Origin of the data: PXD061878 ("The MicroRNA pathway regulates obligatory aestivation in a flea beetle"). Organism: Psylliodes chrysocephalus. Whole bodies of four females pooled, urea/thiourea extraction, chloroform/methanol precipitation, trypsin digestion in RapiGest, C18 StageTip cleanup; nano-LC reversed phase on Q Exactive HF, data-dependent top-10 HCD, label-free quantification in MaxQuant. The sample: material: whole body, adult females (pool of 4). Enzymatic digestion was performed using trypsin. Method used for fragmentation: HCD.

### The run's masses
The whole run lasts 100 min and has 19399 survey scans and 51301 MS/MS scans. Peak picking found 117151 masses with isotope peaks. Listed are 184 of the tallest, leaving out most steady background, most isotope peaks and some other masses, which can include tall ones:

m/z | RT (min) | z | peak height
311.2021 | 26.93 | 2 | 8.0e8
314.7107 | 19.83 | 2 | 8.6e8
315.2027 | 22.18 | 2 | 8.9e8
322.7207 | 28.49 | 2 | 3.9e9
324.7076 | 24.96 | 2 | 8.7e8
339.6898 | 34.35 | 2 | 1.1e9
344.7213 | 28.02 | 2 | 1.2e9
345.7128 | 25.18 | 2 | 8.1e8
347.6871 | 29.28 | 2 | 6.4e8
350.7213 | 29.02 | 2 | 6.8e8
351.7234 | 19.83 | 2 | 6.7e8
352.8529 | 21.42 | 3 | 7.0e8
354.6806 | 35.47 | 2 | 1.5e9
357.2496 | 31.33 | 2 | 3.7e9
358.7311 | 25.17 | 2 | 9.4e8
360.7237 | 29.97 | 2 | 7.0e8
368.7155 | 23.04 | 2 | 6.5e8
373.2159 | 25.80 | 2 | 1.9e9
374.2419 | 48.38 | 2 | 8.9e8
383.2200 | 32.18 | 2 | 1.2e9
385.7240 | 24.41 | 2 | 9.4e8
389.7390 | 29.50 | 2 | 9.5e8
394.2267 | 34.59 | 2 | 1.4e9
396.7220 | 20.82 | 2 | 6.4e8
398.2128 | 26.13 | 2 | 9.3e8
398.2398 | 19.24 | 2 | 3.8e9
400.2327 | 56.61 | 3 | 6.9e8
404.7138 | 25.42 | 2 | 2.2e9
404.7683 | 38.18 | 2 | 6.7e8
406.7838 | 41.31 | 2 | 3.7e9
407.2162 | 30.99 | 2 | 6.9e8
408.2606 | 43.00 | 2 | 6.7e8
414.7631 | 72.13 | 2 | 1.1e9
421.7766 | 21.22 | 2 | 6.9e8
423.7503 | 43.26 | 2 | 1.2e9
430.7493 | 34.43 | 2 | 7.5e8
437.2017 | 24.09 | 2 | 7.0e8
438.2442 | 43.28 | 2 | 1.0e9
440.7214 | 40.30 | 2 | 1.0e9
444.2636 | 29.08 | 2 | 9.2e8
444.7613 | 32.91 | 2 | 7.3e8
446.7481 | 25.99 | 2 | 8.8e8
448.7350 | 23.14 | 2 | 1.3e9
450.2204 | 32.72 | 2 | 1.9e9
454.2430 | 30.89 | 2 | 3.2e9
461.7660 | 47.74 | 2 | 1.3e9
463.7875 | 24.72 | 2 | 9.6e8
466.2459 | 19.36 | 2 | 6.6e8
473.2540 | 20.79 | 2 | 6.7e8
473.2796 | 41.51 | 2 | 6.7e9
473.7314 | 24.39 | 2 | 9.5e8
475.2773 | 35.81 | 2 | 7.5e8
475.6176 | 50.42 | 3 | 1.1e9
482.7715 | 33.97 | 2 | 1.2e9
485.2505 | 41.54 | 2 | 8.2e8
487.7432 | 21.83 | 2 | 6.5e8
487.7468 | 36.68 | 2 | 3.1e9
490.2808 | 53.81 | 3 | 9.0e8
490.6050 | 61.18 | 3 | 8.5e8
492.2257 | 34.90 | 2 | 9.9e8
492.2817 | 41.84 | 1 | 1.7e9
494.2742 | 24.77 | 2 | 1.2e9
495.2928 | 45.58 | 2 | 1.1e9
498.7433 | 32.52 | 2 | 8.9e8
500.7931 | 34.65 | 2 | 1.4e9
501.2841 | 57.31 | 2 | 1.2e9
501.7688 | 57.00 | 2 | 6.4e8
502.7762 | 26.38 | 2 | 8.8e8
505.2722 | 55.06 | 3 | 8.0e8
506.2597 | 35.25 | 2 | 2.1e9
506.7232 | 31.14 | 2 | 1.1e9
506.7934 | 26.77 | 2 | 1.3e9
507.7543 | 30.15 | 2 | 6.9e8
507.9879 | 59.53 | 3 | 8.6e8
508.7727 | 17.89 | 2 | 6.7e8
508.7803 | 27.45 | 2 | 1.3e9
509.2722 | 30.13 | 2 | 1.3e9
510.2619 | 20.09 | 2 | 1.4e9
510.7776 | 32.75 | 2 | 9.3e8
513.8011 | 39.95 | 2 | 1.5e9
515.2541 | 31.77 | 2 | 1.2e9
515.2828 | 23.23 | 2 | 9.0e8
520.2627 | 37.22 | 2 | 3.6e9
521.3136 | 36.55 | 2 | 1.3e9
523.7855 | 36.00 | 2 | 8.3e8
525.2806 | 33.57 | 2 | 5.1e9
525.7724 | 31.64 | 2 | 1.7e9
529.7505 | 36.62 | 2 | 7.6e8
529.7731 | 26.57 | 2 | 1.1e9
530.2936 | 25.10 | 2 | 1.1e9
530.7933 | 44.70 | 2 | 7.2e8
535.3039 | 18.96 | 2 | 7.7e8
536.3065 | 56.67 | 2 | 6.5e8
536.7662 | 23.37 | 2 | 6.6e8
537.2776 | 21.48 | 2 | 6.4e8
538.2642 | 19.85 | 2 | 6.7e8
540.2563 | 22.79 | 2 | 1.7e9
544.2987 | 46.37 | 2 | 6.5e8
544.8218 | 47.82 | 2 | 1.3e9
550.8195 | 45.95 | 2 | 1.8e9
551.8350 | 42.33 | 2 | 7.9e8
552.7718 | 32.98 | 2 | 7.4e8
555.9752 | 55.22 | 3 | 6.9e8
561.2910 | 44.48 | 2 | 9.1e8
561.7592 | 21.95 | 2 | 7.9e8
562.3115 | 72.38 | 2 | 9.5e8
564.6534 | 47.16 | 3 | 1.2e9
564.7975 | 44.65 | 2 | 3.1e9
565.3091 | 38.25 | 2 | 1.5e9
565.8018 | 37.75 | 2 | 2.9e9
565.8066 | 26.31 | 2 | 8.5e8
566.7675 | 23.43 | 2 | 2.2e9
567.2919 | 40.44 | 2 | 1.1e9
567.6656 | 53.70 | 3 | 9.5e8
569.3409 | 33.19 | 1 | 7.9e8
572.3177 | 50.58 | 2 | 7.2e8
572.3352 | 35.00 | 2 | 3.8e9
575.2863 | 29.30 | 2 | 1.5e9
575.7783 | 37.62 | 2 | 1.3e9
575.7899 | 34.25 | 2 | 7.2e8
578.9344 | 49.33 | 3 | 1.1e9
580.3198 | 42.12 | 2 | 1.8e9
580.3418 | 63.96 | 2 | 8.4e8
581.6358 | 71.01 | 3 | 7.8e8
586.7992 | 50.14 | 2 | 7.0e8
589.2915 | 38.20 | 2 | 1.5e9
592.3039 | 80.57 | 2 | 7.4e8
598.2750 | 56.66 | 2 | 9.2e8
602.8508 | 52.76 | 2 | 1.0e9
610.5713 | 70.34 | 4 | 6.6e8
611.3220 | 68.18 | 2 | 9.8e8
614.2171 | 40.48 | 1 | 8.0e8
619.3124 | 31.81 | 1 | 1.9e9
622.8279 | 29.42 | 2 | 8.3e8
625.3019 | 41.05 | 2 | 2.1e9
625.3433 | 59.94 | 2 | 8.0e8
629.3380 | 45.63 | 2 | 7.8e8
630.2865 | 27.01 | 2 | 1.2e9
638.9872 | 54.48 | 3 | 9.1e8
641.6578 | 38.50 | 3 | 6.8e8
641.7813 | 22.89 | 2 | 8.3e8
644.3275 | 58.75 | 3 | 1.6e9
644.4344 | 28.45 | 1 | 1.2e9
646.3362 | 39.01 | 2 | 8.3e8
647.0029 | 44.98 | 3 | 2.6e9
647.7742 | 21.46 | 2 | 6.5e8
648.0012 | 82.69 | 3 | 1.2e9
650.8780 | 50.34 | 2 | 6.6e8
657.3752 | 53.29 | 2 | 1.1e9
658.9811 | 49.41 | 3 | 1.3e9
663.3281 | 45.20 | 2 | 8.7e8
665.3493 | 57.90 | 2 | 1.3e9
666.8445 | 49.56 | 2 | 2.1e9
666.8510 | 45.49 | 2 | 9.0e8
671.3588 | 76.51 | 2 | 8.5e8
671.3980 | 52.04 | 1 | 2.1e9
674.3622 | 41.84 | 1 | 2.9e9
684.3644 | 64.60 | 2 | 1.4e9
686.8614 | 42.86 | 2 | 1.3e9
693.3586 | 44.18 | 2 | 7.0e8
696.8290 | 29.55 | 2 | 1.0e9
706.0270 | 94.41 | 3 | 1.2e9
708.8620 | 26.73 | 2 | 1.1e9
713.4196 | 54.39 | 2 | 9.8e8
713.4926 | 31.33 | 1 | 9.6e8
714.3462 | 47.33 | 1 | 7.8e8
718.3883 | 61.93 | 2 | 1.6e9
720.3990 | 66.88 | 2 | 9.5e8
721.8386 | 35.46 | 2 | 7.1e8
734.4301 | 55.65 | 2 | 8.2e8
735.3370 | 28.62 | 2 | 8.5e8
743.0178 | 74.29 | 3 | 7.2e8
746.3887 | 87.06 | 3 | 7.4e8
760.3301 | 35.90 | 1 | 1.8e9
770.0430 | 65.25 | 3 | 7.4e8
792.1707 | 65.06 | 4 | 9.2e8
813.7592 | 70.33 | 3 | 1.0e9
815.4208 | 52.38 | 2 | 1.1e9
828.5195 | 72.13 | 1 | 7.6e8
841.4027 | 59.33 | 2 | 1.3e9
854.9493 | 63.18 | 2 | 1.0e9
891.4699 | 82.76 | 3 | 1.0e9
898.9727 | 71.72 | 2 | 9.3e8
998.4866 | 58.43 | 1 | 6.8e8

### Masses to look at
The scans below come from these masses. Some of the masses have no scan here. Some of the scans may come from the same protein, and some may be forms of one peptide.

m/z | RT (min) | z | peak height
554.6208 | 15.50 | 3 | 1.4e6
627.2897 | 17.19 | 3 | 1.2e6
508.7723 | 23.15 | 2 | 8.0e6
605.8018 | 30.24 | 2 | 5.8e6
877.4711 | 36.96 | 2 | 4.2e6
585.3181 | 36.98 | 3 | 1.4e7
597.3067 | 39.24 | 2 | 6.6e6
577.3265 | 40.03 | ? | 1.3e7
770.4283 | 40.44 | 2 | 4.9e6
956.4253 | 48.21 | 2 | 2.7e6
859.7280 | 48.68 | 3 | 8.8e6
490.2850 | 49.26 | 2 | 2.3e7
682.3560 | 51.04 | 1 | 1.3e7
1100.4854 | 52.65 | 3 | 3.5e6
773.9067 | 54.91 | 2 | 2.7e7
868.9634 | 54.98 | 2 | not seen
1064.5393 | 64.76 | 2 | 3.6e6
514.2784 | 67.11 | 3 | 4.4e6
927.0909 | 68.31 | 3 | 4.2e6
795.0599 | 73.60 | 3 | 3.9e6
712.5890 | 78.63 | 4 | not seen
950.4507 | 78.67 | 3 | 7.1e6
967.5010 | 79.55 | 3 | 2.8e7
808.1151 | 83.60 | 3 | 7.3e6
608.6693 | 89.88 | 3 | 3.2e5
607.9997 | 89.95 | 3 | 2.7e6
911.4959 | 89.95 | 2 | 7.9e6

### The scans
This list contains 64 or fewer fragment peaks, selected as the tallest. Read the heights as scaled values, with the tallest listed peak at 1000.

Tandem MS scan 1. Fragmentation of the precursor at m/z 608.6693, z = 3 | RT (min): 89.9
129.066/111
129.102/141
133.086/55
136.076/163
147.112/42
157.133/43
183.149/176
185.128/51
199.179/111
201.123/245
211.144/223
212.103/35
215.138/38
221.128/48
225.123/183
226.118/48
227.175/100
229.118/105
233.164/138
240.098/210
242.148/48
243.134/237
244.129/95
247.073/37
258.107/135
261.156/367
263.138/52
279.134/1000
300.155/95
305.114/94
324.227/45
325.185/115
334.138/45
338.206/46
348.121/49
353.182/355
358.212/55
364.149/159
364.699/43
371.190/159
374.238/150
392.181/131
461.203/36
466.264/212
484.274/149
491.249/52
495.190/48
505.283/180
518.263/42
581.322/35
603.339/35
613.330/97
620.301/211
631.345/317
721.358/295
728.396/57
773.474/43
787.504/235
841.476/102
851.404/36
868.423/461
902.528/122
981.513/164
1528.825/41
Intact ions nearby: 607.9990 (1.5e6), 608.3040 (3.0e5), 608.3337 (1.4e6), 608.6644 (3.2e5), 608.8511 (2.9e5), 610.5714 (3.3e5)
Possible peptides:
#1 EQLLFPLIFTDMLNK picked at isotope +2	confident, 99%
Protein: Small ribosomal subunit protein uS9m (PSYICH_LOCUS9284, A0A9P0CYB0)
Fragment matches:
* 868.42 = y7
* 261.16 = y2
* 353.18 = b3-18
* 631.35 = b5
* 721.36 = y6
* 211.14 = PL internal
* 466.26 = b4-18
* 620.30 = y5
* 240.10 = b2-18
* 505.28 = y4
* 183.15 = PL-28 internal
* 981.51 = y8
* 364.15 = FTD internal
* 371.19 = b3
* 374.24 = y3
* 484.27 = b4
* 129.10 = y1-18
* 258.11 = b2
* 199.18 = LL-28 internal
* 841.48 = b7
* 227.18 = LL internal
* 613.33 = b5-18
* 244.13 = y2-17
* 728.40 = b6
* 358.21 = LFP internal
* 491.25 = y8^2+
* 348.12 = TDM internal
* 242.15 = QL internal
* 495.19 = FTDM internal
* 324.23 = PLI internal
* 147.11 = y1
* 247.07 = DM internal
* 851.40 = y7-17
* 461.20 = TDML internal

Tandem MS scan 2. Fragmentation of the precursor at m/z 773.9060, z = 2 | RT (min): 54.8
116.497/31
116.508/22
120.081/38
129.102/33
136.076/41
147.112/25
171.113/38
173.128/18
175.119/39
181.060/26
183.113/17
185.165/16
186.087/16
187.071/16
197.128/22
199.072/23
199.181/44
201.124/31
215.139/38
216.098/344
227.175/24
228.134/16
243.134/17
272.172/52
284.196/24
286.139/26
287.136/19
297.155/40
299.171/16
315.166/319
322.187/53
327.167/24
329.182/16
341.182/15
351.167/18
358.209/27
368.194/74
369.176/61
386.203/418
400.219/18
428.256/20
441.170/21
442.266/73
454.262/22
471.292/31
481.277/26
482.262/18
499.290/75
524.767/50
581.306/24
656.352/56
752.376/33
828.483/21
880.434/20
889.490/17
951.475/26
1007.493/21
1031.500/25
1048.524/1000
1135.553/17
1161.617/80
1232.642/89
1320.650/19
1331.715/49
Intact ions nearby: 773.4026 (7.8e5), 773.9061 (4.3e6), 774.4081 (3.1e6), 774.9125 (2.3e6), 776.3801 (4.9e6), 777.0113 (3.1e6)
Possible peptides:
#1 SQVAIPAQGMIEFR	confident, 99%
Protein: Transcriptional activator protein Pur-alpha (PSYICH_LOCUS11901, A0A9P0D099)
Fragment matches:
* 1048.52 = y9
* 386.20 = b4
* 216.10 = b2
* 315.17 = b3
* 1232.64 = y11
* 1161.62 = y10
* 499.29 = b5
* 368.19 = b4-18
* 369.18 = b4-17
* 322.19 = y2
* 524.77 = y9^2+
* 1331.72 = y12
* 297.16 = b3-18
* 175.12 = y1
* 171.11 = VA internal
* 120.08 = F immonium
* 215.14 = IE-28 internal
* 752.38 = y6
* 471.29 = a5
* 358.21 = a4
* 951.48 = y8
* 481.28 = b5-18
* 1031.50 = y9-17
* 284.20 = VAI internal
* 581.31 = y10^2+
* 199.07 = b2-17
* 880.43 = y7
* 482.26 = b5-17
* 243.13 = IE internal
* 299.17 = QVA internal
* 228.13 = QV internal
* 186.09 = QG internal

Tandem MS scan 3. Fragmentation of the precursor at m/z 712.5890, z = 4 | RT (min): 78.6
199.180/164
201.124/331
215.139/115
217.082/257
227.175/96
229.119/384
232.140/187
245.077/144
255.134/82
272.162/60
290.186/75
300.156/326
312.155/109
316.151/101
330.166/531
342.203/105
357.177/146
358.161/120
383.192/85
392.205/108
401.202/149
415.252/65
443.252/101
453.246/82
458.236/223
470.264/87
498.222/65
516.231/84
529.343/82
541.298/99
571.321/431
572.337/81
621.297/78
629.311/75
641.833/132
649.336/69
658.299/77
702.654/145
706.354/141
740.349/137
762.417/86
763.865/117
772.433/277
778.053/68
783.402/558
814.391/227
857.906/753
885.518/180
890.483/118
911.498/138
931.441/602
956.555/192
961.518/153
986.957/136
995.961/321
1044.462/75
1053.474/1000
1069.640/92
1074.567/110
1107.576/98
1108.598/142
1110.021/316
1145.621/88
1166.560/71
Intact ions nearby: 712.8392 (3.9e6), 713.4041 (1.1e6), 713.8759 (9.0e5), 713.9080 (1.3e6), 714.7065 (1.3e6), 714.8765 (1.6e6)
Possible peptides:
#1 DALTDLLDEFSTDEHAYKPDLPEGR	confident, 99%
Protein: Transcriptional activator protein Pur-alpha (PSYICH_LOCUS11901, A0A9P0D099)
Fragment matches:
* 1053.47 = y18^2+
* 857.91 = y15^2+
* 931.44 = y16^2+
* 783.40 = y7
* 330.17 = LTD internal
* 571.32 = y5
* 300.16 = b3
* 995.96 = y17^2+
* 1110.02 = y19^2+
* 217.08 = TD internal
* 814.39 = y14^2+
* 458.24 = y4
* 232.14 = y2
* 199.18 = LL-28 internal
* 401.20 = b4
* 702.65 = y18^3+
* 245.08 = DE internal
* 706.35 = y12^2+
* 911.50 = y8
* 740.35 = y19^3+
* 986.96 = y17-18^2+
* 641.83 = y11^2+
* 358.16 = LDE internal
* 763.87 = y13^2+
* 215.14 = LT internal
* 1074.57 = y9
* 312.16 = LTD-18 internal
* 392.21 = y7^2+
* 342.20 = DLL internal
* 443.25 = LTDL internal
* 227.18 = LL internal
* 383.19 = b4-18
* 516.23 = b5
* 621.30 = y16^3+
* 1044.46 = y18-18^2+
* 629.31 = b6
* 1166.56 = y20^2+
* 498.22 = b5-18
* 272.16 = a3
Probable second peptide in the scan: DIQLALGLDLQAR (2+), giving b2 229.12, b3 357.18, b4 470.26, b5 541.30, y7 772.43, y8 885.52, y9 956.56, y10 1069.64

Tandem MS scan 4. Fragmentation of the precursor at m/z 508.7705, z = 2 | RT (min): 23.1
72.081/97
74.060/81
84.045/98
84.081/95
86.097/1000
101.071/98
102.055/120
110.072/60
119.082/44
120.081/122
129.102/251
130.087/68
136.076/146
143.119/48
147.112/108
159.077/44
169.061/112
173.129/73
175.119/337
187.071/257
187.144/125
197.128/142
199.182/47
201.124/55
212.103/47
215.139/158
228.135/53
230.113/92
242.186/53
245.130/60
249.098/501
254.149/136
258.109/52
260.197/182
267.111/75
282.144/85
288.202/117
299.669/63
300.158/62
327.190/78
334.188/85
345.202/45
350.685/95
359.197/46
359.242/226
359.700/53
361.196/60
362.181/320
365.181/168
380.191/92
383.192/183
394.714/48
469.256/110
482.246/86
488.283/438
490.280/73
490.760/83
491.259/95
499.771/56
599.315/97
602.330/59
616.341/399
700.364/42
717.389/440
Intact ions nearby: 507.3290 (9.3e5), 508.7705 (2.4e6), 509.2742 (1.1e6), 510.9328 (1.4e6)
Possible peptides:
#1 EGLTQEALR	confident, 99%
Protein: Inter-alpha-trypsin inhibitor heavy chain H4-like (PSYICH_LOCUS13142, A0A9P0D8H6)
Fragment matches:
* 86.10 = L/I immonium
* 717.39 = y6
* 488.28 = y4
* 616.34 = y5
* 175.12 = y1
* 187.07 = b2
* 359.24 = y3
* 383.19 = b4-18
* 215.14 = LT internal
* 197.13 = LT-18 internal
* 187.14 = LT-28 internal
* 102.06 = a1
* 288.20 = y2
* 169.06 = b2-18
* 84.05 = E-18 immonium
* 101.07 = Q immonium
* 599.32 = y5-17
* 350.69 = y6-17^2+
* 230.11 = TQ internal
* 282.14 = b3-18
* 74.06 = T immonium
* 299.67 = y5-18^2+
* 300.16 = b3
* 499.77 = p-18^2+
* 258.11 = QE internal
* 212.10 = TQ-18 internal
* 359.20 = y6^2+
* 159.08 = a2
* 700.36 = y6-17

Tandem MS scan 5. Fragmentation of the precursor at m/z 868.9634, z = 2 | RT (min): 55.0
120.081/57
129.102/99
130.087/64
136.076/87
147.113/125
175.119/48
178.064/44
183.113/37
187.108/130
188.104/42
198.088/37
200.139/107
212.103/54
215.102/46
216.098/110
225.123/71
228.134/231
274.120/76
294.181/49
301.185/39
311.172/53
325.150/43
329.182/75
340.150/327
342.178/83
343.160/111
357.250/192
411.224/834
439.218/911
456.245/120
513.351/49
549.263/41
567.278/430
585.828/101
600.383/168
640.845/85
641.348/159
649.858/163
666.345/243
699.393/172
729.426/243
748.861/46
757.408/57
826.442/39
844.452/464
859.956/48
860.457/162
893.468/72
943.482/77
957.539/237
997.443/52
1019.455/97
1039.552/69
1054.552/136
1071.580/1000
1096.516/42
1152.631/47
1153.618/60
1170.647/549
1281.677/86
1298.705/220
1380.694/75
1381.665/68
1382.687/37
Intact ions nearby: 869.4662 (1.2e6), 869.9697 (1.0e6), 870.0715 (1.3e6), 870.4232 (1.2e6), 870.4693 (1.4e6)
Possible peptides:
#1 (pyro)-QLDVQVNIDESRPLK	confident, 99%
Protein: Inter-alpha-trypsin inhibitor heavy chain H4-like (PSYICH_LOCUS13142, A0A9P0D8H6)
Fragment matches:
* 1071.58 = y9
* 439.22 = b4
* 411.22 = a4
* 1170.65 = y10
* 844.45 = y7
* 567.28 = b5
* 340.15 = b3
* 666.35 = b6
* 729.43 = y6
* 957.54 = y8
* 228.13 = VQ internal
* 1298.71 = y11
* 357.25 = y3
* 699.39 = y12^2+
* 600.38 = y5
* 649.86 = y11^2+
* 860.46 = p-17^2+
* 641.35 = y11-17^2+
* 1054.55 = y9-17
* 187.11 = DV-28 internal
* 147.11 = y1
* 456.25 = LDVQ internal
* 343.16 = DVQ internal
* 200.14 = VQ-28 internal
* 585.83 = y10^2+
* 129.10 = y1-18
* 1281.68 = y11-17
* 640.85 = y11-18^2+
* 342.18 = QVN internal
* 893.47 = b8
* 225.12 = b2
* 130.09 = y1-17
* 1153.62 = y10-17
* 513.35 = y4
* 859.96 = p-18^2+
* 1152.63 = y10-18
* 215.10 = DV internal
* 549.26 = b5-18
* 826.44 = y7-18

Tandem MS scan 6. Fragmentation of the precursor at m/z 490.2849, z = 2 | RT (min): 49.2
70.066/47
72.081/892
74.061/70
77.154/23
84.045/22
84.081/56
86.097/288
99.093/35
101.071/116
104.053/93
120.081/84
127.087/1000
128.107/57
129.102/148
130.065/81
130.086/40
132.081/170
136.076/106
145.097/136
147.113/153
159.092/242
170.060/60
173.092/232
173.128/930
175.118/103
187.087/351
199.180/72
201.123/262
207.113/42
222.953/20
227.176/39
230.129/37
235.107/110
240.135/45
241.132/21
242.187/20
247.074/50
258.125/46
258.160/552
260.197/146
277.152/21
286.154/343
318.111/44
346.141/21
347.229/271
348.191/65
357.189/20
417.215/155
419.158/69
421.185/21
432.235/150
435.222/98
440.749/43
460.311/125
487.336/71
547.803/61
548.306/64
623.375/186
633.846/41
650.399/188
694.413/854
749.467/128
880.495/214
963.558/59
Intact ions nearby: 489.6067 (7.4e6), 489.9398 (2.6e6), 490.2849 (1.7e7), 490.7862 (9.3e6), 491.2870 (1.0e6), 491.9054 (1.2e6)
Possible peptides:
#1 VWAYLSLK	confident, 99%
Protein: Inter-alpha-trypsin inhibitor heavy chain H4-like (PSYICH_LOCUS13142, A0A9P0D8H6)
Fragment matches:
* 72.08 = V immonium
* 694.41 = y6
* 258.16 = a2
* 286.15 = b2
* 86.10 = L/I immonium
* 347.23 = y3
* 159.09 = W immonium
* 880.50 = y7
* 623.38 = y5
* 147.11 = y1
* 432.24 = y7-17^2+
* 129.10 = y1-18
* 260.20 = y2
* 460.31 = y4
* 235.11 = AY internal
* 136.08 = Y immonium
* 435.22 = AYLS internal
* 348.19 = AYL internal
* 84.08 = K-17 immonium
* 258.13 = WA internal
* 440.75 = y7^2+
* 207.11 = AY-28 internal
* 130.09 = y1-17
* 230.13 = WA-28 internal
* 421.19 = WAY internal
* 277.15 = YL internal
* 242.19 = y2-18
* 357.19 = b3
Probable second peptide in the scan: TVTAMDVVYALKR (3+), giving y1 175.12, b2 201.12, y4 487.34, y5 650.40, y6 749.47, y8 963.56

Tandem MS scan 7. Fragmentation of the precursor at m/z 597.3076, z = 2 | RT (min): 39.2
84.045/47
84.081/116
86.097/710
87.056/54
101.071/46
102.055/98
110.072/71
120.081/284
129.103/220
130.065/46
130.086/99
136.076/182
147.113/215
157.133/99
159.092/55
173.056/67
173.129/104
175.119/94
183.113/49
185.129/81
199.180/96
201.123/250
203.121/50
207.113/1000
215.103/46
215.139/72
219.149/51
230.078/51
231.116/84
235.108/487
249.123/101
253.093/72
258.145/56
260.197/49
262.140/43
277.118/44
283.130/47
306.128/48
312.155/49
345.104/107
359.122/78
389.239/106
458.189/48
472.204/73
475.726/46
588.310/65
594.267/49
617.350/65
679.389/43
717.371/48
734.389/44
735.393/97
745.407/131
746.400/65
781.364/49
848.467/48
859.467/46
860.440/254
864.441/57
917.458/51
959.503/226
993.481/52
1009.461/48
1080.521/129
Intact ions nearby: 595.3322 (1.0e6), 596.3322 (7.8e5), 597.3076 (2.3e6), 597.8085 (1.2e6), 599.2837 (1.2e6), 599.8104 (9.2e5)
Possible peptides:
#1 SFVDQDIIEK	confident, 99%
Protein: Small ribosomal subunit protein uS9m (PSYICH_LOCUS9284, A0A9P0CYB0)
Fragment matches:
* 207.11 = a2
* 86.10 = L/I immonium
* 235.11 = b2
* 120.08 = F immonium
* 860.44 = y7
* 959.50 = y8
* 129.10 = y1-18
* 147.11 = y1
* 745.41 = y6
* 84.08 = K-17 immonium
* 389.24 = y3
* 130.09 = y1-17
* 102.06 = E immonium
* 359.12 = DQD internal
* 472.20 = DQDI internal
* 617.35 = y5
* 258.15 = y2-18
* 458.19 = VDQD internal
* 84.05 = E-18 immonium
* 215.10 = VD internal
* 101.07 = Q immonium

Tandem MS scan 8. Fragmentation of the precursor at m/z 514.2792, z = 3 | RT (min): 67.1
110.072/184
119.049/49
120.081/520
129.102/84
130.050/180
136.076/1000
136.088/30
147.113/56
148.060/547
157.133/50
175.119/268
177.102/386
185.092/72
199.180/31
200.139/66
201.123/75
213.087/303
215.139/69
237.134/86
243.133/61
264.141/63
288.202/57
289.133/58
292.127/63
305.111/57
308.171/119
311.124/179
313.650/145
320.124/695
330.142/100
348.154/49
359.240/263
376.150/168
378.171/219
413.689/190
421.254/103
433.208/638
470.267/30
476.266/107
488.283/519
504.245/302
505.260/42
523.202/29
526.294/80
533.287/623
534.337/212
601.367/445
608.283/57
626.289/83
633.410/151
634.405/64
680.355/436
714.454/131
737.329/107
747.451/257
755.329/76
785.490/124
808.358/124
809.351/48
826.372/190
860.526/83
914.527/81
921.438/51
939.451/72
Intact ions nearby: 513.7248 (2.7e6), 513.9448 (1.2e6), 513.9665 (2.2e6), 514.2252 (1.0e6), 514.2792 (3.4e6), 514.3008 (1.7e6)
Possible peptides: unidentified
Seems to contain ions of: VHAILVNIFGGIMR (3+), giving y1 175.12, b2 237.13, b3 308.17, b4 421.25, y4 476.27, y5 533.29, b5 534.34, b6 633.41, y6 680.36, b7 747.45

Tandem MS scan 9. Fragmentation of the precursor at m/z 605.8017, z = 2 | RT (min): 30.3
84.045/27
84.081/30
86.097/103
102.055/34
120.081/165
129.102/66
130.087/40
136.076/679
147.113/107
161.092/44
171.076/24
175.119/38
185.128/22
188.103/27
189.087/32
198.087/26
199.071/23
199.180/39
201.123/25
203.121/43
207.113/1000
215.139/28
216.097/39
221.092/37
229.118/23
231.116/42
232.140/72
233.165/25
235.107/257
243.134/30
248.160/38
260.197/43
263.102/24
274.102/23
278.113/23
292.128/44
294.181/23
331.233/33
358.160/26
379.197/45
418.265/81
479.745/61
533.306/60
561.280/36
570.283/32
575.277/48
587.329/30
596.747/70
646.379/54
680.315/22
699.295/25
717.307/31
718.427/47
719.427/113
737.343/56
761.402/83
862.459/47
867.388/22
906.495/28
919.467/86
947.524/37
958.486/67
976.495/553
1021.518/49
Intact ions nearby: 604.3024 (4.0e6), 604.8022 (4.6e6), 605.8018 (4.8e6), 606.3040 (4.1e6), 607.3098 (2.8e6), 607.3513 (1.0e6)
Possible peptides:
#1 AYGGTDIDSALK	confident, 99%
Protein: Inter-alpha-trypsin inhibitor heavy chain H4-like (PSYICH_LOCUS13142, A0A9P0D8H6)
Fragment matches:
* 207.11 = a2
* 136.08 = Y immonium
* 976.50 = y10
* 235.11 = b2
* 147.11 = y1
* 86.10 = L/I immonium
* 919.47 = y9
* 761.40 = y7
* 418.27 = y4
* 958.49 = y10-18
* 129.10 = y1-18
* 479.75 = y10-18^2+
* 646.38 = y6
* 862.46 = y8
* 292.13 = b3
* 260.20 = y2
* 130.09 = y1-17
* 216.10 = GGT internal
* 221.09 = YG internal
* 561.28 = y11-18^2+
* 331.23 = y3
* 570.28 = y11^2+
* 84.08 = K-17 immonium
* 198.09 = GGT-18 internal
* 201.12 = DI-28 internal
* 274.10 = GTD internal
* 229.12 = DI internal
* 278.11 = YGG internal
* 185.13 = AL internal

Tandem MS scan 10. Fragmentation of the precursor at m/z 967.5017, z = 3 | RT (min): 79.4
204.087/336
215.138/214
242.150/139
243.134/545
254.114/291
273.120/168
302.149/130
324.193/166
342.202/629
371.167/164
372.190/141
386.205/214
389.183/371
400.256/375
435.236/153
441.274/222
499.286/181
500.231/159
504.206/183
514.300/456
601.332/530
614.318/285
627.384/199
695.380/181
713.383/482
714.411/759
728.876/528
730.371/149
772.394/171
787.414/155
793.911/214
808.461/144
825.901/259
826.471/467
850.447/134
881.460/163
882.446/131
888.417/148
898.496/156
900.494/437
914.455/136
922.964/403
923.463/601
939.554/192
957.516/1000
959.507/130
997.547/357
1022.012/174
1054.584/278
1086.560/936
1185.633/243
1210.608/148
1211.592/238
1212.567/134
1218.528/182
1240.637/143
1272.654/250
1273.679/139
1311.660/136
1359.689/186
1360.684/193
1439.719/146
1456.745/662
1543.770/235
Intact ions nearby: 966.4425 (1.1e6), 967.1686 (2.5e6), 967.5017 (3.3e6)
Possible peptides:
#1 ELVVSGQIIDPGFSPSSVEGWSINGPVK picked at isotope +2	confident, 99%
Protein: Inter-alpha-trypsin inhibitor heavy chain H4-like (PSYICH_LOCUS13142, A0A9P0D8H6)
Fragment matches:
* 957.52 = y9
* 1086.56 = y10
* 714.41 = y7
* 1456.75 = y14
* 342.20 = b3
* 923.46 = y18^2+ 13C
* 243.13 = b2
* 728.88 = y14^2+
* 713.38 = b7
* 826.47 = b8
* 514.30 = y5
* 900.49 = y8
* 922.96 = y18^2+
* 400.26 = y4
* 389.18 = PGFS internal
* 1054.58 = b10
* 1272.65 = y12
* 1185.63 = y11
* 1543.77 = y15
* 441.27 = b4
* 386.21 = SGQI internal
* 215.14 = a2
* 627.38 = y6
* 1360.68 = y13 13C
* 939.55 = b9
* 1359.69 = y13
* 695.38 = b7-18
* 772.39 = y15^2+
* 273.12 = SGQ internal
* 324.19 = b3-18
* 1439.72 = y14-17
* 808.46 = b8-18
* 372.19 = VSGQ internal
* 242.15 = QI internal
* 914.46 = y18-17^2+
* 302.15 = PGF internal

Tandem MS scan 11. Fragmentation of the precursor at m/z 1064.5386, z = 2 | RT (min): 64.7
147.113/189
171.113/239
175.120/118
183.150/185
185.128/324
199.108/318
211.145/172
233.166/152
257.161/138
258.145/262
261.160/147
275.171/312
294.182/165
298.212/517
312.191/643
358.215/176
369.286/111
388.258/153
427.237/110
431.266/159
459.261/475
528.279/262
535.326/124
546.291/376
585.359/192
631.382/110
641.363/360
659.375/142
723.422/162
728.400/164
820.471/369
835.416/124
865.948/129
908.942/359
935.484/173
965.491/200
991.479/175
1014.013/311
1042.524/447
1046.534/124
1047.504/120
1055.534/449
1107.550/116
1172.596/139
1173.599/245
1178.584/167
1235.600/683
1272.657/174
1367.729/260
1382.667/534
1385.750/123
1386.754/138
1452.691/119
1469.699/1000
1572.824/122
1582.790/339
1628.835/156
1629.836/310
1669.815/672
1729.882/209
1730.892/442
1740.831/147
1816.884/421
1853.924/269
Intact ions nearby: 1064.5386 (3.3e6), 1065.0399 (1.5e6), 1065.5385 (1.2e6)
Possible peptides:
#1 TPIFSLSFGDGADREFLQK	confident, 99%
Protein: Inter-alpha-trypsin inhibitor heavy chain H4-like (PSYICH_LOCUS13142, A0A9P0D8H6)
Fragment matches:
* 1469.70 = y13
* 1235.60 = y11
* 1669.82 = y15
* 312.19 = b3
* 1382.67 = y12
* 459.26 = b4
* 1055.53 = p-18^2+
* 1816.88 = y16
* 546.29 = b5
* 820.47 = y6
* 641.36 = b6-18
* 908.94 = y16^2+
* 1582.79 = y14
* 199.11 = b2
* 275.17 = y2
* 1014.01 = y18^2+
* 1853.92 = b17
* 258.15 = y2-17
* 528.28 = b5-18
* 171.11 = a2
* 965.49 = y17^2+
* 147.11 = y1
* 183.15 = PI-28 internal
* 358.22 = PIF internal
* 991.48 = b18^2+
* 935.48 = y7
* 211.15 = PI internal
* 1178.58 = y10
* 294.18 = b3-18
* 728.40 = b7-18
* 431.27 = a4
* 388.26 = y3
* 233.17 = IF-28 internal
* 1740.83 = b16
* 261.16 = IF internal
* 659.38 = b6
* 257.16 = y2-18
* 835.42 = y15^2+
* 535.33 = y4
* 1046.53 = y9-17
* 1047.50 = b10-18
* 1452.69 = y13-17
* 631.38 = a6

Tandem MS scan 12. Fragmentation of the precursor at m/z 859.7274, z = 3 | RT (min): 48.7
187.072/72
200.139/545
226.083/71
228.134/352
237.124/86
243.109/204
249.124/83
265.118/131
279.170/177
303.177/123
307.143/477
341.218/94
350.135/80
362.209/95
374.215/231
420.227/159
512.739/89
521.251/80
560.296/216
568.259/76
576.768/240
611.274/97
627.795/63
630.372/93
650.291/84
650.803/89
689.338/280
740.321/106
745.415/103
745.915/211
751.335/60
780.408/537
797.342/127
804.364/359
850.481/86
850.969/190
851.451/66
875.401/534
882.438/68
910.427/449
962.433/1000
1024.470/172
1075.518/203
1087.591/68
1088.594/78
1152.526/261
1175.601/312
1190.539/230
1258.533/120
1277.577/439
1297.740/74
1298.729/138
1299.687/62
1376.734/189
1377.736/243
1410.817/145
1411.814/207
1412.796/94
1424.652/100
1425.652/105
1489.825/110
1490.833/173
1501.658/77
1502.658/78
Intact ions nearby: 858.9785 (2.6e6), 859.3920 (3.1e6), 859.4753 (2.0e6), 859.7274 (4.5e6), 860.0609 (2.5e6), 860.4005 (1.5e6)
Possible peptides:
#1 GEVSHTEGINQFSDLSADEWAQR picked at isotope +1	confident, 99%
Protein: Cathepsin propeptide inhibitor domain-containing protein (PSYICH_LOCUS2841, A0A9P0CMW6)
Fragment matches:
* 962.43 = y8
* 200.14 = IN-28 internal
* 875.40 = y7
* 910.43 = b9
* 1277.58 = y11
* 804.36 = y6
* 228.13 = IN internal
* 689.34 = y5
* 1152.53 = b11
* 576.77 = b11^2+
* 374.22 = y3
* 1190.54 = y10
* 560.30 = y4
* 243.11 = NQ internal
* 1075.52 = y9
* 1024.47 = b10
* 797.34 = b8
* 303.18 = y2
* 740.32 = b7
* 1425.65 = y12 13C
* 1424.65 = y12
* 611.27 = b6
* 512.74 = b10^2+
* 350.14 = FSD internal
* 1502.66 = b14 13C
* 1501.66 = b14
* 568.26 = b11-17^2+
* 187.07 = b2
* 882.44 = a9
* 751.34 = b14^2+

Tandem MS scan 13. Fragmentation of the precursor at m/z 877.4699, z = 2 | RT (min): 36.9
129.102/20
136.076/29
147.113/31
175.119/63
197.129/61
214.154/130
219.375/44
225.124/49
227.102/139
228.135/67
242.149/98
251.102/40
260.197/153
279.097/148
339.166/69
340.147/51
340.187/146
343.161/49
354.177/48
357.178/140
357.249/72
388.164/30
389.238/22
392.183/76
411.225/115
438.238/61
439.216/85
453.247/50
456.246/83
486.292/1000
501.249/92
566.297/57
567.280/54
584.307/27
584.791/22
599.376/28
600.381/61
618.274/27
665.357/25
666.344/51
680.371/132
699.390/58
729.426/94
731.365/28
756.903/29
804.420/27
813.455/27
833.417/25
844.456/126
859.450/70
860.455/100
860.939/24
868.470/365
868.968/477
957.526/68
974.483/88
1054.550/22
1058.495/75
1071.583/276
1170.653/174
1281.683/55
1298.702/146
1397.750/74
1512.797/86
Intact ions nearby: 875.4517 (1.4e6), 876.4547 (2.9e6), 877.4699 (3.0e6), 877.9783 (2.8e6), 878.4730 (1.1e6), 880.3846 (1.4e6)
Against scan 5, the neutral mass is about 17.01 Da heavier. Shared peaks include that scan's y5, y6, y7, y8, y9, y10, y11 and y12^2+.
Possible peptides:
#1 QLDVQVNIDESRPLK	fairly confident, 90%
Protein: Inter-alpha-trypsin inhibitor heavy chain H4-like (PSYICH_LOCUS13142, A0A9P0D8H6)
Fragment matches:
* 868.97 = p-17^2+
* 868.47 = p-18^2+
* 1071.58 = y9
* 1170.65 = y10
* 260.20 = y2
* 1298.70 = y11
* 357.18 = b3
* 214.15 = a2
* 844.46 = y7
* 242.15 = b2
* 729.43 = y6
* 1512.80 = y13
* 439.22 = b4-17
* 456.25 = b4
* 1397.75 = y12
* 357.25 = y3
* 339.17 = b3-18
* 957.53 = y8
* 228.14 = VQ internal
* 438.24 = b4-18
* 600.38 = y5
* 699.39 = y12^2+
* 566.30 = b5-18
* 1281.68 = y11-17
* 567.28 = b5-17
* 666.34 = b6-17
* 340.15 = b3-17
* 343.16 = DVQ internal
* 225.12 = b2-17
* 147.11 = y1
* 756.90 = y13^2+
* 804.42 = b14^2+
* 584.31 = b5
* 813.46 = y14^2+
* 665.36 = b6-18
* 1054.55 = y9-17
* 129.10 = y1-18

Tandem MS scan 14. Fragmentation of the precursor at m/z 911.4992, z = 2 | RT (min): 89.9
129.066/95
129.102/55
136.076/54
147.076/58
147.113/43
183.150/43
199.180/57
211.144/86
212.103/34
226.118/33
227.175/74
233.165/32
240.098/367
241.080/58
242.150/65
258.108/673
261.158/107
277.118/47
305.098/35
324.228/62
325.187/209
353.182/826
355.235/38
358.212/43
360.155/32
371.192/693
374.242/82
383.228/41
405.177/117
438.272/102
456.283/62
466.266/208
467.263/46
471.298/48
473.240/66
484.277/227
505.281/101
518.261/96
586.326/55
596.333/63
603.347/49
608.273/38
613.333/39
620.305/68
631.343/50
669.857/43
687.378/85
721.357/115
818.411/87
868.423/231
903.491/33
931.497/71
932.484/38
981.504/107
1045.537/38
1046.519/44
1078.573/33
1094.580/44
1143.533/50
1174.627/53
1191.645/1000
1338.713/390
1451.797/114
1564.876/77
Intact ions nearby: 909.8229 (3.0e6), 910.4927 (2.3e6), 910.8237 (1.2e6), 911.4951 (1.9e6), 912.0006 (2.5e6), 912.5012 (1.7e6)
Possible peptides:
#1 EQLLFPLIFTDMLNK	confident, 99%
Protein: Small ribosomal subunit protein uS9m (PSYICH_LOCUS9284, A0A9P0CYB0)
Fragment matches:
* 1191.65 = y10
* 353.18 = b3-18
* 371.19 = b3
* 258.11 = b2
* 1338.71 = y11
* 240.10 = b2-18
* 868.42 = y7
* 484.28 = b4
* 466.27 = b4-18
* 721.36 = y6
* 1451.80 = y12
* 261.16 = y2
* 981.50 = y8
* 505.28 = y4
* 211.14 = PL internal
* 374.24 = y3
* 1564.88 = y13
* 227.18 = LL internal
* 620.31 = y5
* 242.15 = QL internal
* 596.33 = y10^2+
* 324.23 = PLI internal
* 456.28 = a4
* 241.08 = b2-17
* 199.18 = LL-28 internal
* 129.10 = y1-18
* 1174.63 = y10-17
* 631.34 = b5
* 603.35 = a5
* 471.30 = LLFP internal
* 1094.58 = y9
* 669.86 = y11^2+
* 147.11 = y1
* 183.15 = PL-28 internal
* 358.21 = LFP internal
* 613.33 = b5-18
* 355.24 = QLL internal

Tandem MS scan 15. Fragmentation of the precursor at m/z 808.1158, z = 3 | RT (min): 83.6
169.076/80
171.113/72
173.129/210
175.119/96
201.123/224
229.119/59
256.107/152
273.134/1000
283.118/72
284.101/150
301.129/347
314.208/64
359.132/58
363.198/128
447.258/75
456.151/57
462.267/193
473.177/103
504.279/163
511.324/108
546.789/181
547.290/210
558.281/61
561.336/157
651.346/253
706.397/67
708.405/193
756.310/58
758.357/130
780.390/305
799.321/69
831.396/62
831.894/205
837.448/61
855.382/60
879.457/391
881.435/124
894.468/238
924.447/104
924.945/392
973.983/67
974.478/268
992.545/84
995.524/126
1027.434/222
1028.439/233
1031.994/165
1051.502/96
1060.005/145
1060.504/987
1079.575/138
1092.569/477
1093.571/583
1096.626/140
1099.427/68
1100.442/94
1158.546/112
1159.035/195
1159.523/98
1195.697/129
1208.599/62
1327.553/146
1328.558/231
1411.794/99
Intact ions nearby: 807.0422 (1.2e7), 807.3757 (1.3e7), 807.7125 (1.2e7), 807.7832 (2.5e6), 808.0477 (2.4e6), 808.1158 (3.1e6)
Possible peptides:
#1 SILSELKPIDVFSIVEFGSNVK picked at isotope +1	confident, 99%
Protein: Inter-alpha-trypsin inhibitor heavy chain H4-like (PSYICH_LOCUS13142, A0A9P0D8H6)
Fragment matches:
* 879.46 = y8
* 780.39 = y7
* 651.35 = y6
* 201.12 = b2
* 173.13 = a2
* 504.28 = y5
* 1096.63 = b10
* 1079.58 = y10
* 1195.70 = b11
* 1411.79 = b13-18
* 992.55 = y9
* 447.26 = y4
* 706.40 = b13-18^2+
* 314.21 = b3

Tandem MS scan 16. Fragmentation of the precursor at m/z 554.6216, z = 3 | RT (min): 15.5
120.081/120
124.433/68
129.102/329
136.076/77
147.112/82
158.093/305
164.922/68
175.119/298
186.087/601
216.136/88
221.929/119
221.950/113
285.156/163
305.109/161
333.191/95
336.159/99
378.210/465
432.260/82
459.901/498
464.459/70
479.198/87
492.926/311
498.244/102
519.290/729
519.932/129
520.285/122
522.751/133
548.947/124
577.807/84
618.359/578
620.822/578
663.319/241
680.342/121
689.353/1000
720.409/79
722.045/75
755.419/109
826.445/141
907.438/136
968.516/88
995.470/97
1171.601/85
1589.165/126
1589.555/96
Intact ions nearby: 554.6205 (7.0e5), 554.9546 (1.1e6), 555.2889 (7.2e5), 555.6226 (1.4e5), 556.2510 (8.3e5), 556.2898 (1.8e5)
Possible peptides:
#1 NAVHSGQAAAHVSVSAR	confident, 99%
Protein: Inter-alpha-trypsin inhibitor heavy chain H4-like (PSYICH_LOCUS13142, A0A9P0D8H6)
Fragment matches:
* 689.35 = y14^2+
* 519.29 = y5
* 186.09 = b2
* 618.36 = y6
* 620.82 = y13^2+
* 459.90 = y14^3+
* 378.21 = y7^2+
* 492.93 = y15^3+
* 158.09 = a2
* 175.12 = y1
* 285.16 = b3
* 826.45 = y8
* 907.44 = b10
* 522.75 = b11^2+
* 548.95 = p-17^3+
* 680.34 = y14-18^2+
* 755.42 = y7
* 333.19 = y3
* 968.52 = y10
* 432.26 = y4

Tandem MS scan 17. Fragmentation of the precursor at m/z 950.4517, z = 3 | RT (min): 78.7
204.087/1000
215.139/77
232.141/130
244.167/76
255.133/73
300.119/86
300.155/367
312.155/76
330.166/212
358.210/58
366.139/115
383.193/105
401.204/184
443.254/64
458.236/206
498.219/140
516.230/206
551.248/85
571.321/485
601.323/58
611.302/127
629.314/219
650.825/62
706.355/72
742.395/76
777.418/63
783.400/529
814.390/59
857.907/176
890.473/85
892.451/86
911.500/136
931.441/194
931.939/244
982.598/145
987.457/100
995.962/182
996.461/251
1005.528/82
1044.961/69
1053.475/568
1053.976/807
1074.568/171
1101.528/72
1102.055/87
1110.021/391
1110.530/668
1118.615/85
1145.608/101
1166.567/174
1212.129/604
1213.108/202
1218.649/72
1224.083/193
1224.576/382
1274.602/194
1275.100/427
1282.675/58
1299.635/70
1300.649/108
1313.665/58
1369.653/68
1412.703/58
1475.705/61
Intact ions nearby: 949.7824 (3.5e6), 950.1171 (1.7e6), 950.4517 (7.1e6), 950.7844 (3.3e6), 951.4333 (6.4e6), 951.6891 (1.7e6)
Possible peptides:
#1 DALTDLLDEFSTDEHAYKPDLPEGR picked at isotope +2	confident, 99%
Protein: Transcriptional activator protein Pur-alpha (PSYICH_LOCUS11901, A0A9P0D099)
Fragment matches:
* 1053.98 = y18^2+ 13C
* 1110.53 = y19^2+ 13C
* 1053.48 = y18^2+
* 783.40 = y7
* 571.32 = y5
* 1275.10 = y22^2+ 13C
* 1110.02 = y19^2+
* 1224.58 = y21^2+ 13C
* 300.16 = b3
* 996.46 = y17^2+ 13C
* 931.94 = y16^2+ 13C
* 629.31 = b6
* 330.17 = LTD internal
* 458.24 = y4
* 516.23 = b5
* 1274.60 = y22^2+
* 931.44 = y16^2+
* 1224.08 = y21^2+
* 401.20 = b4
* 995.96 = y17^2+
* 857.91 = y15^2+
* 1166.57 = y20^2+
* 1074.57 = y9
* 498.22 = b5-18
* 911.50 = y8
* 232.14 = y2
* 611.30 = b6-18
* 383.19 = b4-18
* 987.46 = y17-17^2+
* 215.14 = LT internal
* 312.16 = LTD-18 internal
* 742.40 = b7
* 706.36 = y12^2+
* 1044.96 = y18-17^2+
* 443.25 = LTDL internal
* 814.39 = y14^2+
* 601.32 = a6

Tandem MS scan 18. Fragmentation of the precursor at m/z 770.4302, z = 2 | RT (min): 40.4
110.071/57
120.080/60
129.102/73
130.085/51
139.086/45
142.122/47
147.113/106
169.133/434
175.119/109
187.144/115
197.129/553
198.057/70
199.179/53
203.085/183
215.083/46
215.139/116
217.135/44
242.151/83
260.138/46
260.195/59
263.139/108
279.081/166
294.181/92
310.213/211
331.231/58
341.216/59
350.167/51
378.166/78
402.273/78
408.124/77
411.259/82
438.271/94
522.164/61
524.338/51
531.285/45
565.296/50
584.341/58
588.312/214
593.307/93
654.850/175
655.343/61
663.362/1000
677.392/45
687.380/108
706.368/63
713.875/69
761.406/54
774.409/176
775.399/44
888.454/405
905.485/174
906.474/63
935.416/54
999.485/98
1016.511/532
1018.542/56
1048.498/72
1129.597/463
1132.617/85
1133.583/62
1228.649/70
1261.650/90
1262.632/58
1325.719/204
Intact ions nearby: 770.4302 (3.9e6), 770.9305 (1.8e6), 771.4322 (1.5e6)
Possible peptides:
#1 LTPVIQNSVGNLER	confident, 99%
Protein: Inter-alpha-trypsin inhibitor heavy chain H4-like (PSYICH_LOCUS13142, A0A9P0D8H6)
Fragment matches:
* 663.36 = y12^2+
* 197.13 = b2-18
* 1016.51 = y9
* 1129.60 = y10
* 888.45 = y8
* 588.31 = y5
* 310.21 = PVI internal
* 1325.72 = y12
* 774.41 = y7
* 654.85 = y12-17^2+
* 215.14 = b2
* 187.14 = a2
* 175.12 = y1
* 687.38 = y6
* 999.49 = y9-17
* 438.27 = PVIQ internal
* 294.18 = b3-18
* 242.15 = IQ internal
* 411.26 = b4
* 1228.65 = y11
* 713.88 = y13^2+
* 341.22 = VIQ internal
* 524.34 = b5
* 565.30 = y10^2+
* 531.29 = y4

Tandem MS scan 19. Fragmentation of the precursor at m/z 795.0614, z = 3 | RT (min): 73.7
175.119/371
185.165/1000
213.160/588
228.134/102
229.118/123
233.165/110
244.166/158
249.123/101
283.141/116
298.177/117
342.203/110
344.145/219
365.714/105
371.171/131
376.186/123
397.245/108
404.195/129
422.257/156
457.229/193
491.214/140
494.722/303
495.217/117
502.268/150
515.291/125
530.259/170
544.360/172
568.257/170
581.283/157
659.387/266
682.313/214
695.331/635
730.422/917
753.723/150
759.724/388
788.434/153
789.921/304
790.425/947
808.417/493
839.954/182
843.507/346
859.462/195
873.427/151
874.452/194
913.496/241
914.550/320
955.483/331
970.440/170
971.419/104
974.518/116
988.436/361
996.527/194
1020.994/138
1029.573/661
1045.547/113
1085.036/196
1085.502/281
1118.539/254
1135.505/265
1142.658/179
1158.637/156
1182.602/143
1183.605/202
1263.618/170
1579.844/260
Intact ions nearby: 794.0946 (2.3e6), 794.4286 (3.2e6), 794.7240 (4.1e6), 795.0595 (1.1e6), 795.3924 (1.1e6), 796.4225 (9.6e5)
Possible peptides:
#1 LVETIGDKDYEYFINC(cam)FVR picked at isotope +2	fairly confident, 90%
Protein: Small ribosomal subunit protein uS9m (PSYICH_LOCUS9284, A0A9P0CYB0)
Fragment matches:
* 185.17 = a2
* 695.33 = y5
* 213.16 = b2
* 808.42 = y6
* 175.12 = y1
* 955.48 = y7
* 1118.54 = y8
* 1263.62 = b11
* 581.28 = y4
* 342.20 = b3

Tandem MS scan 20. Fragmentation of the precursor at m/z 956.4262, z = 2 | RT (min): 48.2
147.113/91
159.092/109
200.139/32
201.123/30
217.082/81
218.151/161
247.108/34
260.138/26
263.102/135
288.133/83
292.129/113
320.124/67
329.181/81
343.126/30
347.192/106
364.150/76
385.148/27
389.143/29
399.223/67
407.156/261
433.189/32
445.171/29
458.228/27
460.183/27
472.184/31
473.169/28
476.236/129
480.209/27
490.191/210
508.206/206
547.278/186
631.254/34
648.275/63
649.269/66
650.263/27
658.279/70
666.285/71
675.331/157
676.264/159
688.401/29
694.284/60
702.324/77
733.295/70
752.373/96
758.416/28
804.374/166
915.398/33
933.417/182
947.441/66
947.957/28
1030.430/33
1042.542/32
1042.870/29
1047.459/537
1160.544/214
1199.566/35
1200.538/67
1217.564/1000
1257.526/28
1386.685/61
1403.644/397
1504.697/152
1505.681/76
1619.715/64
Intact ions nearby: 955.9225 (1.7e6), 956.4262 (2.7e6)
Possible peptides:
#1 SGFDTWGLNEEQAEEAK picked at isotope +1	confident, 99%
Protein: Inter-alpha-trypsin inhibitor heavy chain H4-like (PSYICH_LOCUS13142, A0A9P0D8H6)
Fragment matches:
* 1217.56 = y11
* 1047.46 = y9
* 1403.64 = y12
* 407.16 = b4
* 1160.54 = y10
* 490.19 = b5-18
* 508.21 = b5
* 547.28 = y5
* 933.42 = y8
* 804.37 = y7
* 218.15 = y2
* 675.33 = y6
* 1504.70 = y13
* 263.10 = FD internal
* 476.24 = y4
* 292.13 = b3
* 159.09 = W immonium
* 347.19 = y3
* 147.11 = y1
* 288.13 = TW internal
* 217.08 = DT internal
* 329.18 = y3-18
* 702.32 = y12^2+
* 364.15 = FDT internal
* 666.29 = a6
* 733.30 = b7-18
* 1200.54 = y11-17
* 320.12 = GFD internal
* 1619.72 = y14
* 694.28 = b6
* 1030.43 = y9-17
* 915.40 = y8-18
* 200.14 = y2-18
* 201.12 = y2-17
* 389.14 = b4-18
* 460.18 = DTWG internal
* 458.23 = y4-18
* 480.21 = a5
* 260.14 = TW-28 internal

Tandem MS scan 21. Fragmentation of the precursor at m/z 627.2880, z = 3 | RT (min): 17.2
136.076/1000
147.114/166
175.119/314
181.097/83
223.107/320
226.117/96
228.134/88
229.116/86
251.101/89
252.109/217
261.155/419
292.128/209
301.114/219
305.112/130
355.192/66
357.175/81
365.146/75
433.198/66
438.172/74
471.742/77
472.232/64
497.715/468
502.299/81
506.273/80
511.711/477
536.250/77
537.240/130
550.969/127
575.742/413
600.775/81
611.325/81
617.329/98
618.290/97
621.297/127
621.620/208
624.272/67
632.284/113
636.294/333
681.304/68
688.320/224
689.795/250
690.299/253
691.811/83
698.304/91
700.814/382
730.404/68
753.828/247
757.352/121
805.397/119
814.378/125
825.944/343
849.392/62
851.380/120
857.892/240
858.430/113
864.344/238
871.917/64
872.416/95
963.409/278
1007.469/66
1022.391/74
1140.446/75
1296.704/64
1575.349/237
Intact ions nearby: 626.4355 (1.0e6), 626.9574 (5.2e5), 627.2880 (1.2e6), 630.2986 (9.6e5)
Possible peptides: no confident match

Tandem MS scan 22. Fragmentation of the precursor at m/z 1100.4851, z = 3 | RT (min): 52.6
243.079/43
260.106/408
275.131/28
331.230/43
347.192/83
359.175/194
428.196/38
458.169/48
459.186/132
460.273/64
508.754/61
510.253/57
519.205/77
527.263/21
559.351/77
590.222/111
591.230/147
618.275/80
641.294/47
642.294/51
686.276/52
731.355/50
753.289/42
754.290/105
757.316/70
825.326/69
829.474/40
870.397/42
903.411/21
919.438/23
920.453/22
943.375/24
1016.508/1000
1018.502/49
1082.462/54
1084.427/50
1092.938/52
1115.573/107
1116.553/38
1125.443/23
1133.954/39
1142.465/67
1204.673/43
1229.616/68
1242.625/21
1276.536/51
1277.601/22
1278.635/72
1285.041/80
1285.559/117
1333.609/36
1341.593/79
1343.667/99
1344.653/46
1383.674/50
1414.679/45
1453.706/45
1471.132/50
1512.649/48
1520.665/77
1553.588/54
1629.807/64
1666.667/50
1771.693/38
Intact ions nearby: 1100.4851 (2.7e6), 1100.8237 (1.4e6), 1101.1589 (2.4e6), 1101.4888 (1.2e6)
Possible peptides:
#1 MQVC(cam)VLGDQQHC(cam)DEANANNVPNMDVEALK	confident, 99%
Protein: Large ribosomal subunit protein uL1 (PSYICH_LOCUS5206, A0A9P0GC22)
Fragment matches:
* 1016.51 = y9
* 260.11 = b2
* 359.18 = b3
* 1115.57 = y10
* 1343.67 = y12
* 618.28 = b5
* 1285.04 = y23^2+
* 1341.59 = y24^2+
* 1520.67 = b27^2+
* 559.35 = y5
* 519.21 = b4
* 1229.62 = y11
* 1142.47 = b20^2+
* 460.27 = y4
* 508.75 = y9^2+
* 1092.94 = b19^2+
* 686.28 = PNMDVE internal
* 1276.54 = y23-17^2+
* 731.36 = b6
* 1471.13 = y26^2+
* 1084.43 = b19-17^2+
* 458.17 = PNMD internal
* 1414.68 = y13
* 243.08 = b2-17
* 331.23 = y3
* 1133.95 = b20-17^2+
* 1771.69 = b15
* 943.38 = b16^2+
* 919.44 = y8
* 903.41 = b8

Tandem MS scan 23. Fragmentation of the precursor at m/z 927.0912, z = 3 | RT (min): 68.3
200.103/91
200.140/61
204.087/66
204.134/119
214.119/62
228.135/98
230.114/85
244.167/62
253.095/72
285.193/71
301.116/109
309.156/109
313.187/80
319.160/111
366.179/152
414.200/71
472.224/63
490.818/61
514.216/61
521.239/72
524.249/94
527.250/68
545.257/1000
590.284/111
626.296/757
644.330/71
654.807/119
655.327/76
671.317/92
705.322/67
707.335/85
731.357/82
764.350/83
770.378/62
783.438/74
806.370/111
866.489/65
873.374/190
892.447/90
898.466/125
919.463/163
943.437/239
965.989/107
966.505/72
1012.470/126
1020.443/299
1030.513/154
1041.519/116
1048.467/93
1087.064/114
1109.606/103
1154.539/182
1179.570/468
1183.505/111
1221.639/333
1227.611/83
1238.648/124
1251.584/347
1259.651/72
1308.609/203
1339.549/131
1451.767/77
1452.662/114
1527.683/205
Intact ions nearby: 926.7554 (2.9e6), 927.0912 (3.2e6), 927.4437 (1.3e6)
Possible peptides:
#1 DHLSAFSDFYSSLGPPNPDSVPEDGK picked at isotope +1	confident, 99%
Protein: Transcriptional activator protein Pur-alpha (PSYICH_LOCUS11901, A0A9P0D099)
Fragment matches:
* 545.26 = y5
* 626.30 = y12^2+
* 1251.58 = y12
* 1020.44 = b9
* 943.44 = y9
* 1527.68 = b14
* 1308.61 = y13
* 873.37 = b8
* 1154.54 = y11
* 366.18 = b3
* 1339.55 = b12-18
* 654.81 = y13^2+
* 204.13 = y2
* 1452.66 = b13-18
* 319.16 = y3
* 1183.51 = b10
* 309.16 = PPN internal
* 524.25 = b5
* 671.32 = b6
* 764.35 = b14^2+
* 731.36 = y7
* 253.10 = b2
* 521.24 = PPNPD internal
* 644.33 = y6
* 527.25 = y5-18
* 472.22 = y9^2+

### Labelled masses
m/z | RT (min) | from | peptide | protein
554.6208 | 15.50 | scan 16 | NAVHSGQAAAHVSVSAR | Inter-alpha-trypsin inhibitor heavy chain H4-like (A0A9P0D8H6)
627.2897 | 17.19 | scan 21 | unlabelled | -
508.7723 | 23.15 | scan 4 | EGLTQEALR | Inter-alpha-trypsin inhibitor heavy chain H4-like (A0A9P0D8H6)
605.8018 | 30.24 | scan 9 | AYGGTDIDSALK | Inter-alpha-trypsin inhibitor heavy chain H4-like (A0A9P0D8H6)
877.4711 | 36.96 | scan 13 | QLDVQVNIDESRPLK | Inter-alpha-trypsin inhibitor heavy chain H4-like (A0A9P0D8H6)
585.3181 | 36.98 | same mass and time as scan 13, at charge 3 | QLDVQVNIDESRPLK | Inter-alpha-trypsin inhibitor heavy chain H4-like (A0A9P0D8H6)
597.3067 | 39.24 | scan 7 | SFVDQDIIEK | Small ribosomal subunit protein uS9m (A0A9P0CYB0)
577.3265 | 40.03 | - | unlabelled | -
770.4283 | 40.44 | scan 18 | LTPVIQNSVGNLER | Inter-alpha-trypsin inhibitor heavy chain H4-like (A0A9P0D8H6)
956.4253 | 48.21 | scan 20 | SGFDTWGLNEEQAEEAK picked at isotope +1 | Inter-alpha-trypsin inhibitor heavy chain H4-like (A0A9P0D8H6)
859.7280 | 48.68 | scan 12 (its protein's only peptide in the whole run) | GEVSHTEGINQFSDLSADEWAQR picked at isotope +1 | Cathepsin propeptide inhibitor domain-containing protein (A0A9P0CMW6) (rests on one peptide)
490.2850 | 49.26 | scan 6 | VWAYLSLK | Inter-alpha-trypsin inhibitor heavy chain H4-like (A0A9P0D8H6)
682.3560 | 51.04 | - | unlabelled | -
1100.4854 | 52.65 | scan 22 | MQVC(cam)VLGDQQHC(cam)DEANANNVPNMDVEALK | Large ribosomal subunit protein uL1 (A0A9P0GC22)
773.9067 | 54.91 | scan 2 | SQVAIPAQGMIEFR | Transcriptional activator protein Pur-alpha (A0A9P0D099)
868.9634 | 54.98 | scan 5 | (pyro)-QLDVQVNIDESRPLK | Inter-alpha-trypsin inhibitor heavy chain H4-like (A0A9P0D8H6)
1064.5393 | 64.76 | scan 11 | TPIFSLSFGDGADREFLQK | Inter-alpha-trypsin inhibitor heavy chain H4-like (A0A9P0D8H6)
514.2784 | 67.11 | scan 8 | unlabelled | -
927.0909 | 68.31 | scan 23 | DHLSAFSDFYSSLGPPNPDSVPEDGK picked at isotope +1 | Transcriptional activator protein Pur-alpha (A0A9P0D099)
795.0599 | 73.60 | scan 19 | LVETIGDKDYEYFINC(cam)FVR picked at isotope +2 | Small ribosomal subunit protein uS9m (A0A9P0CYB0)
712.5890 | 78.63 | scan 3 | DALTDLLDEFSTDEHAYKPDLPEGR | Transcriptional activator protein Pur-alpha (A0A9P0D099)
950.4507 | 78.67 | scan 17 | DALTDLLDEFSTDEHAYKPDLPEGR picked at isotope +2 | Transcriptional activator protein Pur-alpha (A0A9P0D099)
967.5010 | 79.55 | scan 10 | ELVVSGQIIDPGFSPSSVEGWSINGPVK picked at isotope +2 | Inter-alpha-trypsin inhibitor heavy chain H4-like (A0A9P0D8H6)
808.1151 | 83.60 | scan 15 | SILSELKPIDVFSIVEFGSNVK picked at isotope +1 | Inter-alpha-trypsin inhibitor heavy chain H4-like (A0A9P0D8H6)
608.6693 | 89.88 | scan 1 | EQLLFPLIFTDMLNK picked at isotope +2 | Small ribosomal subunit protein uS9m (A0A9P0CYB0)
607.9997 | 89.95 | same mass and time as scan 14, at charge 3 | EQLLFPLIFTDMLNK | Small ribosomal subunit protein uS9m (A0A9P0CYB0)
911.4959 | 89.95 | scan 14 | EQLLFPLIFTDMLNK | Small ribosomal subunit protein uS9m (A0A9P0CYB0)

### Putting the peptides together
- Scans 1, 7, 14 and 19: 3 peptides of Small ribosomal subunit protein uS9m (PSYICH_LOCUS9284, A0A9P0CYB0). These scans cover residues 203-221, 305-319 and 348-357 of its 390 residues.
- Scans 2, 3, 17 and 23: 3 peptides of Transcriptional activator protein Pur-alpha (PSYICH_LOCUS11901, A0A9P0D099). These scans cover residues 88-113 and 152-190 of its 280 residues.
- Scans 4, 5, 6, 9, 10, 11, 13, 15, 16, 18 and 20: 10 peptides of Inter-alpha-trypsin inhibitor heavy chain H4-like (PSYICH_LOCUS13142, A0A9P0D8H6). These scans cover residues 130-146, 194-208, 334-355, 368-384, 414-425, 474-492, 553-602 and 618-626 of its 865 residues.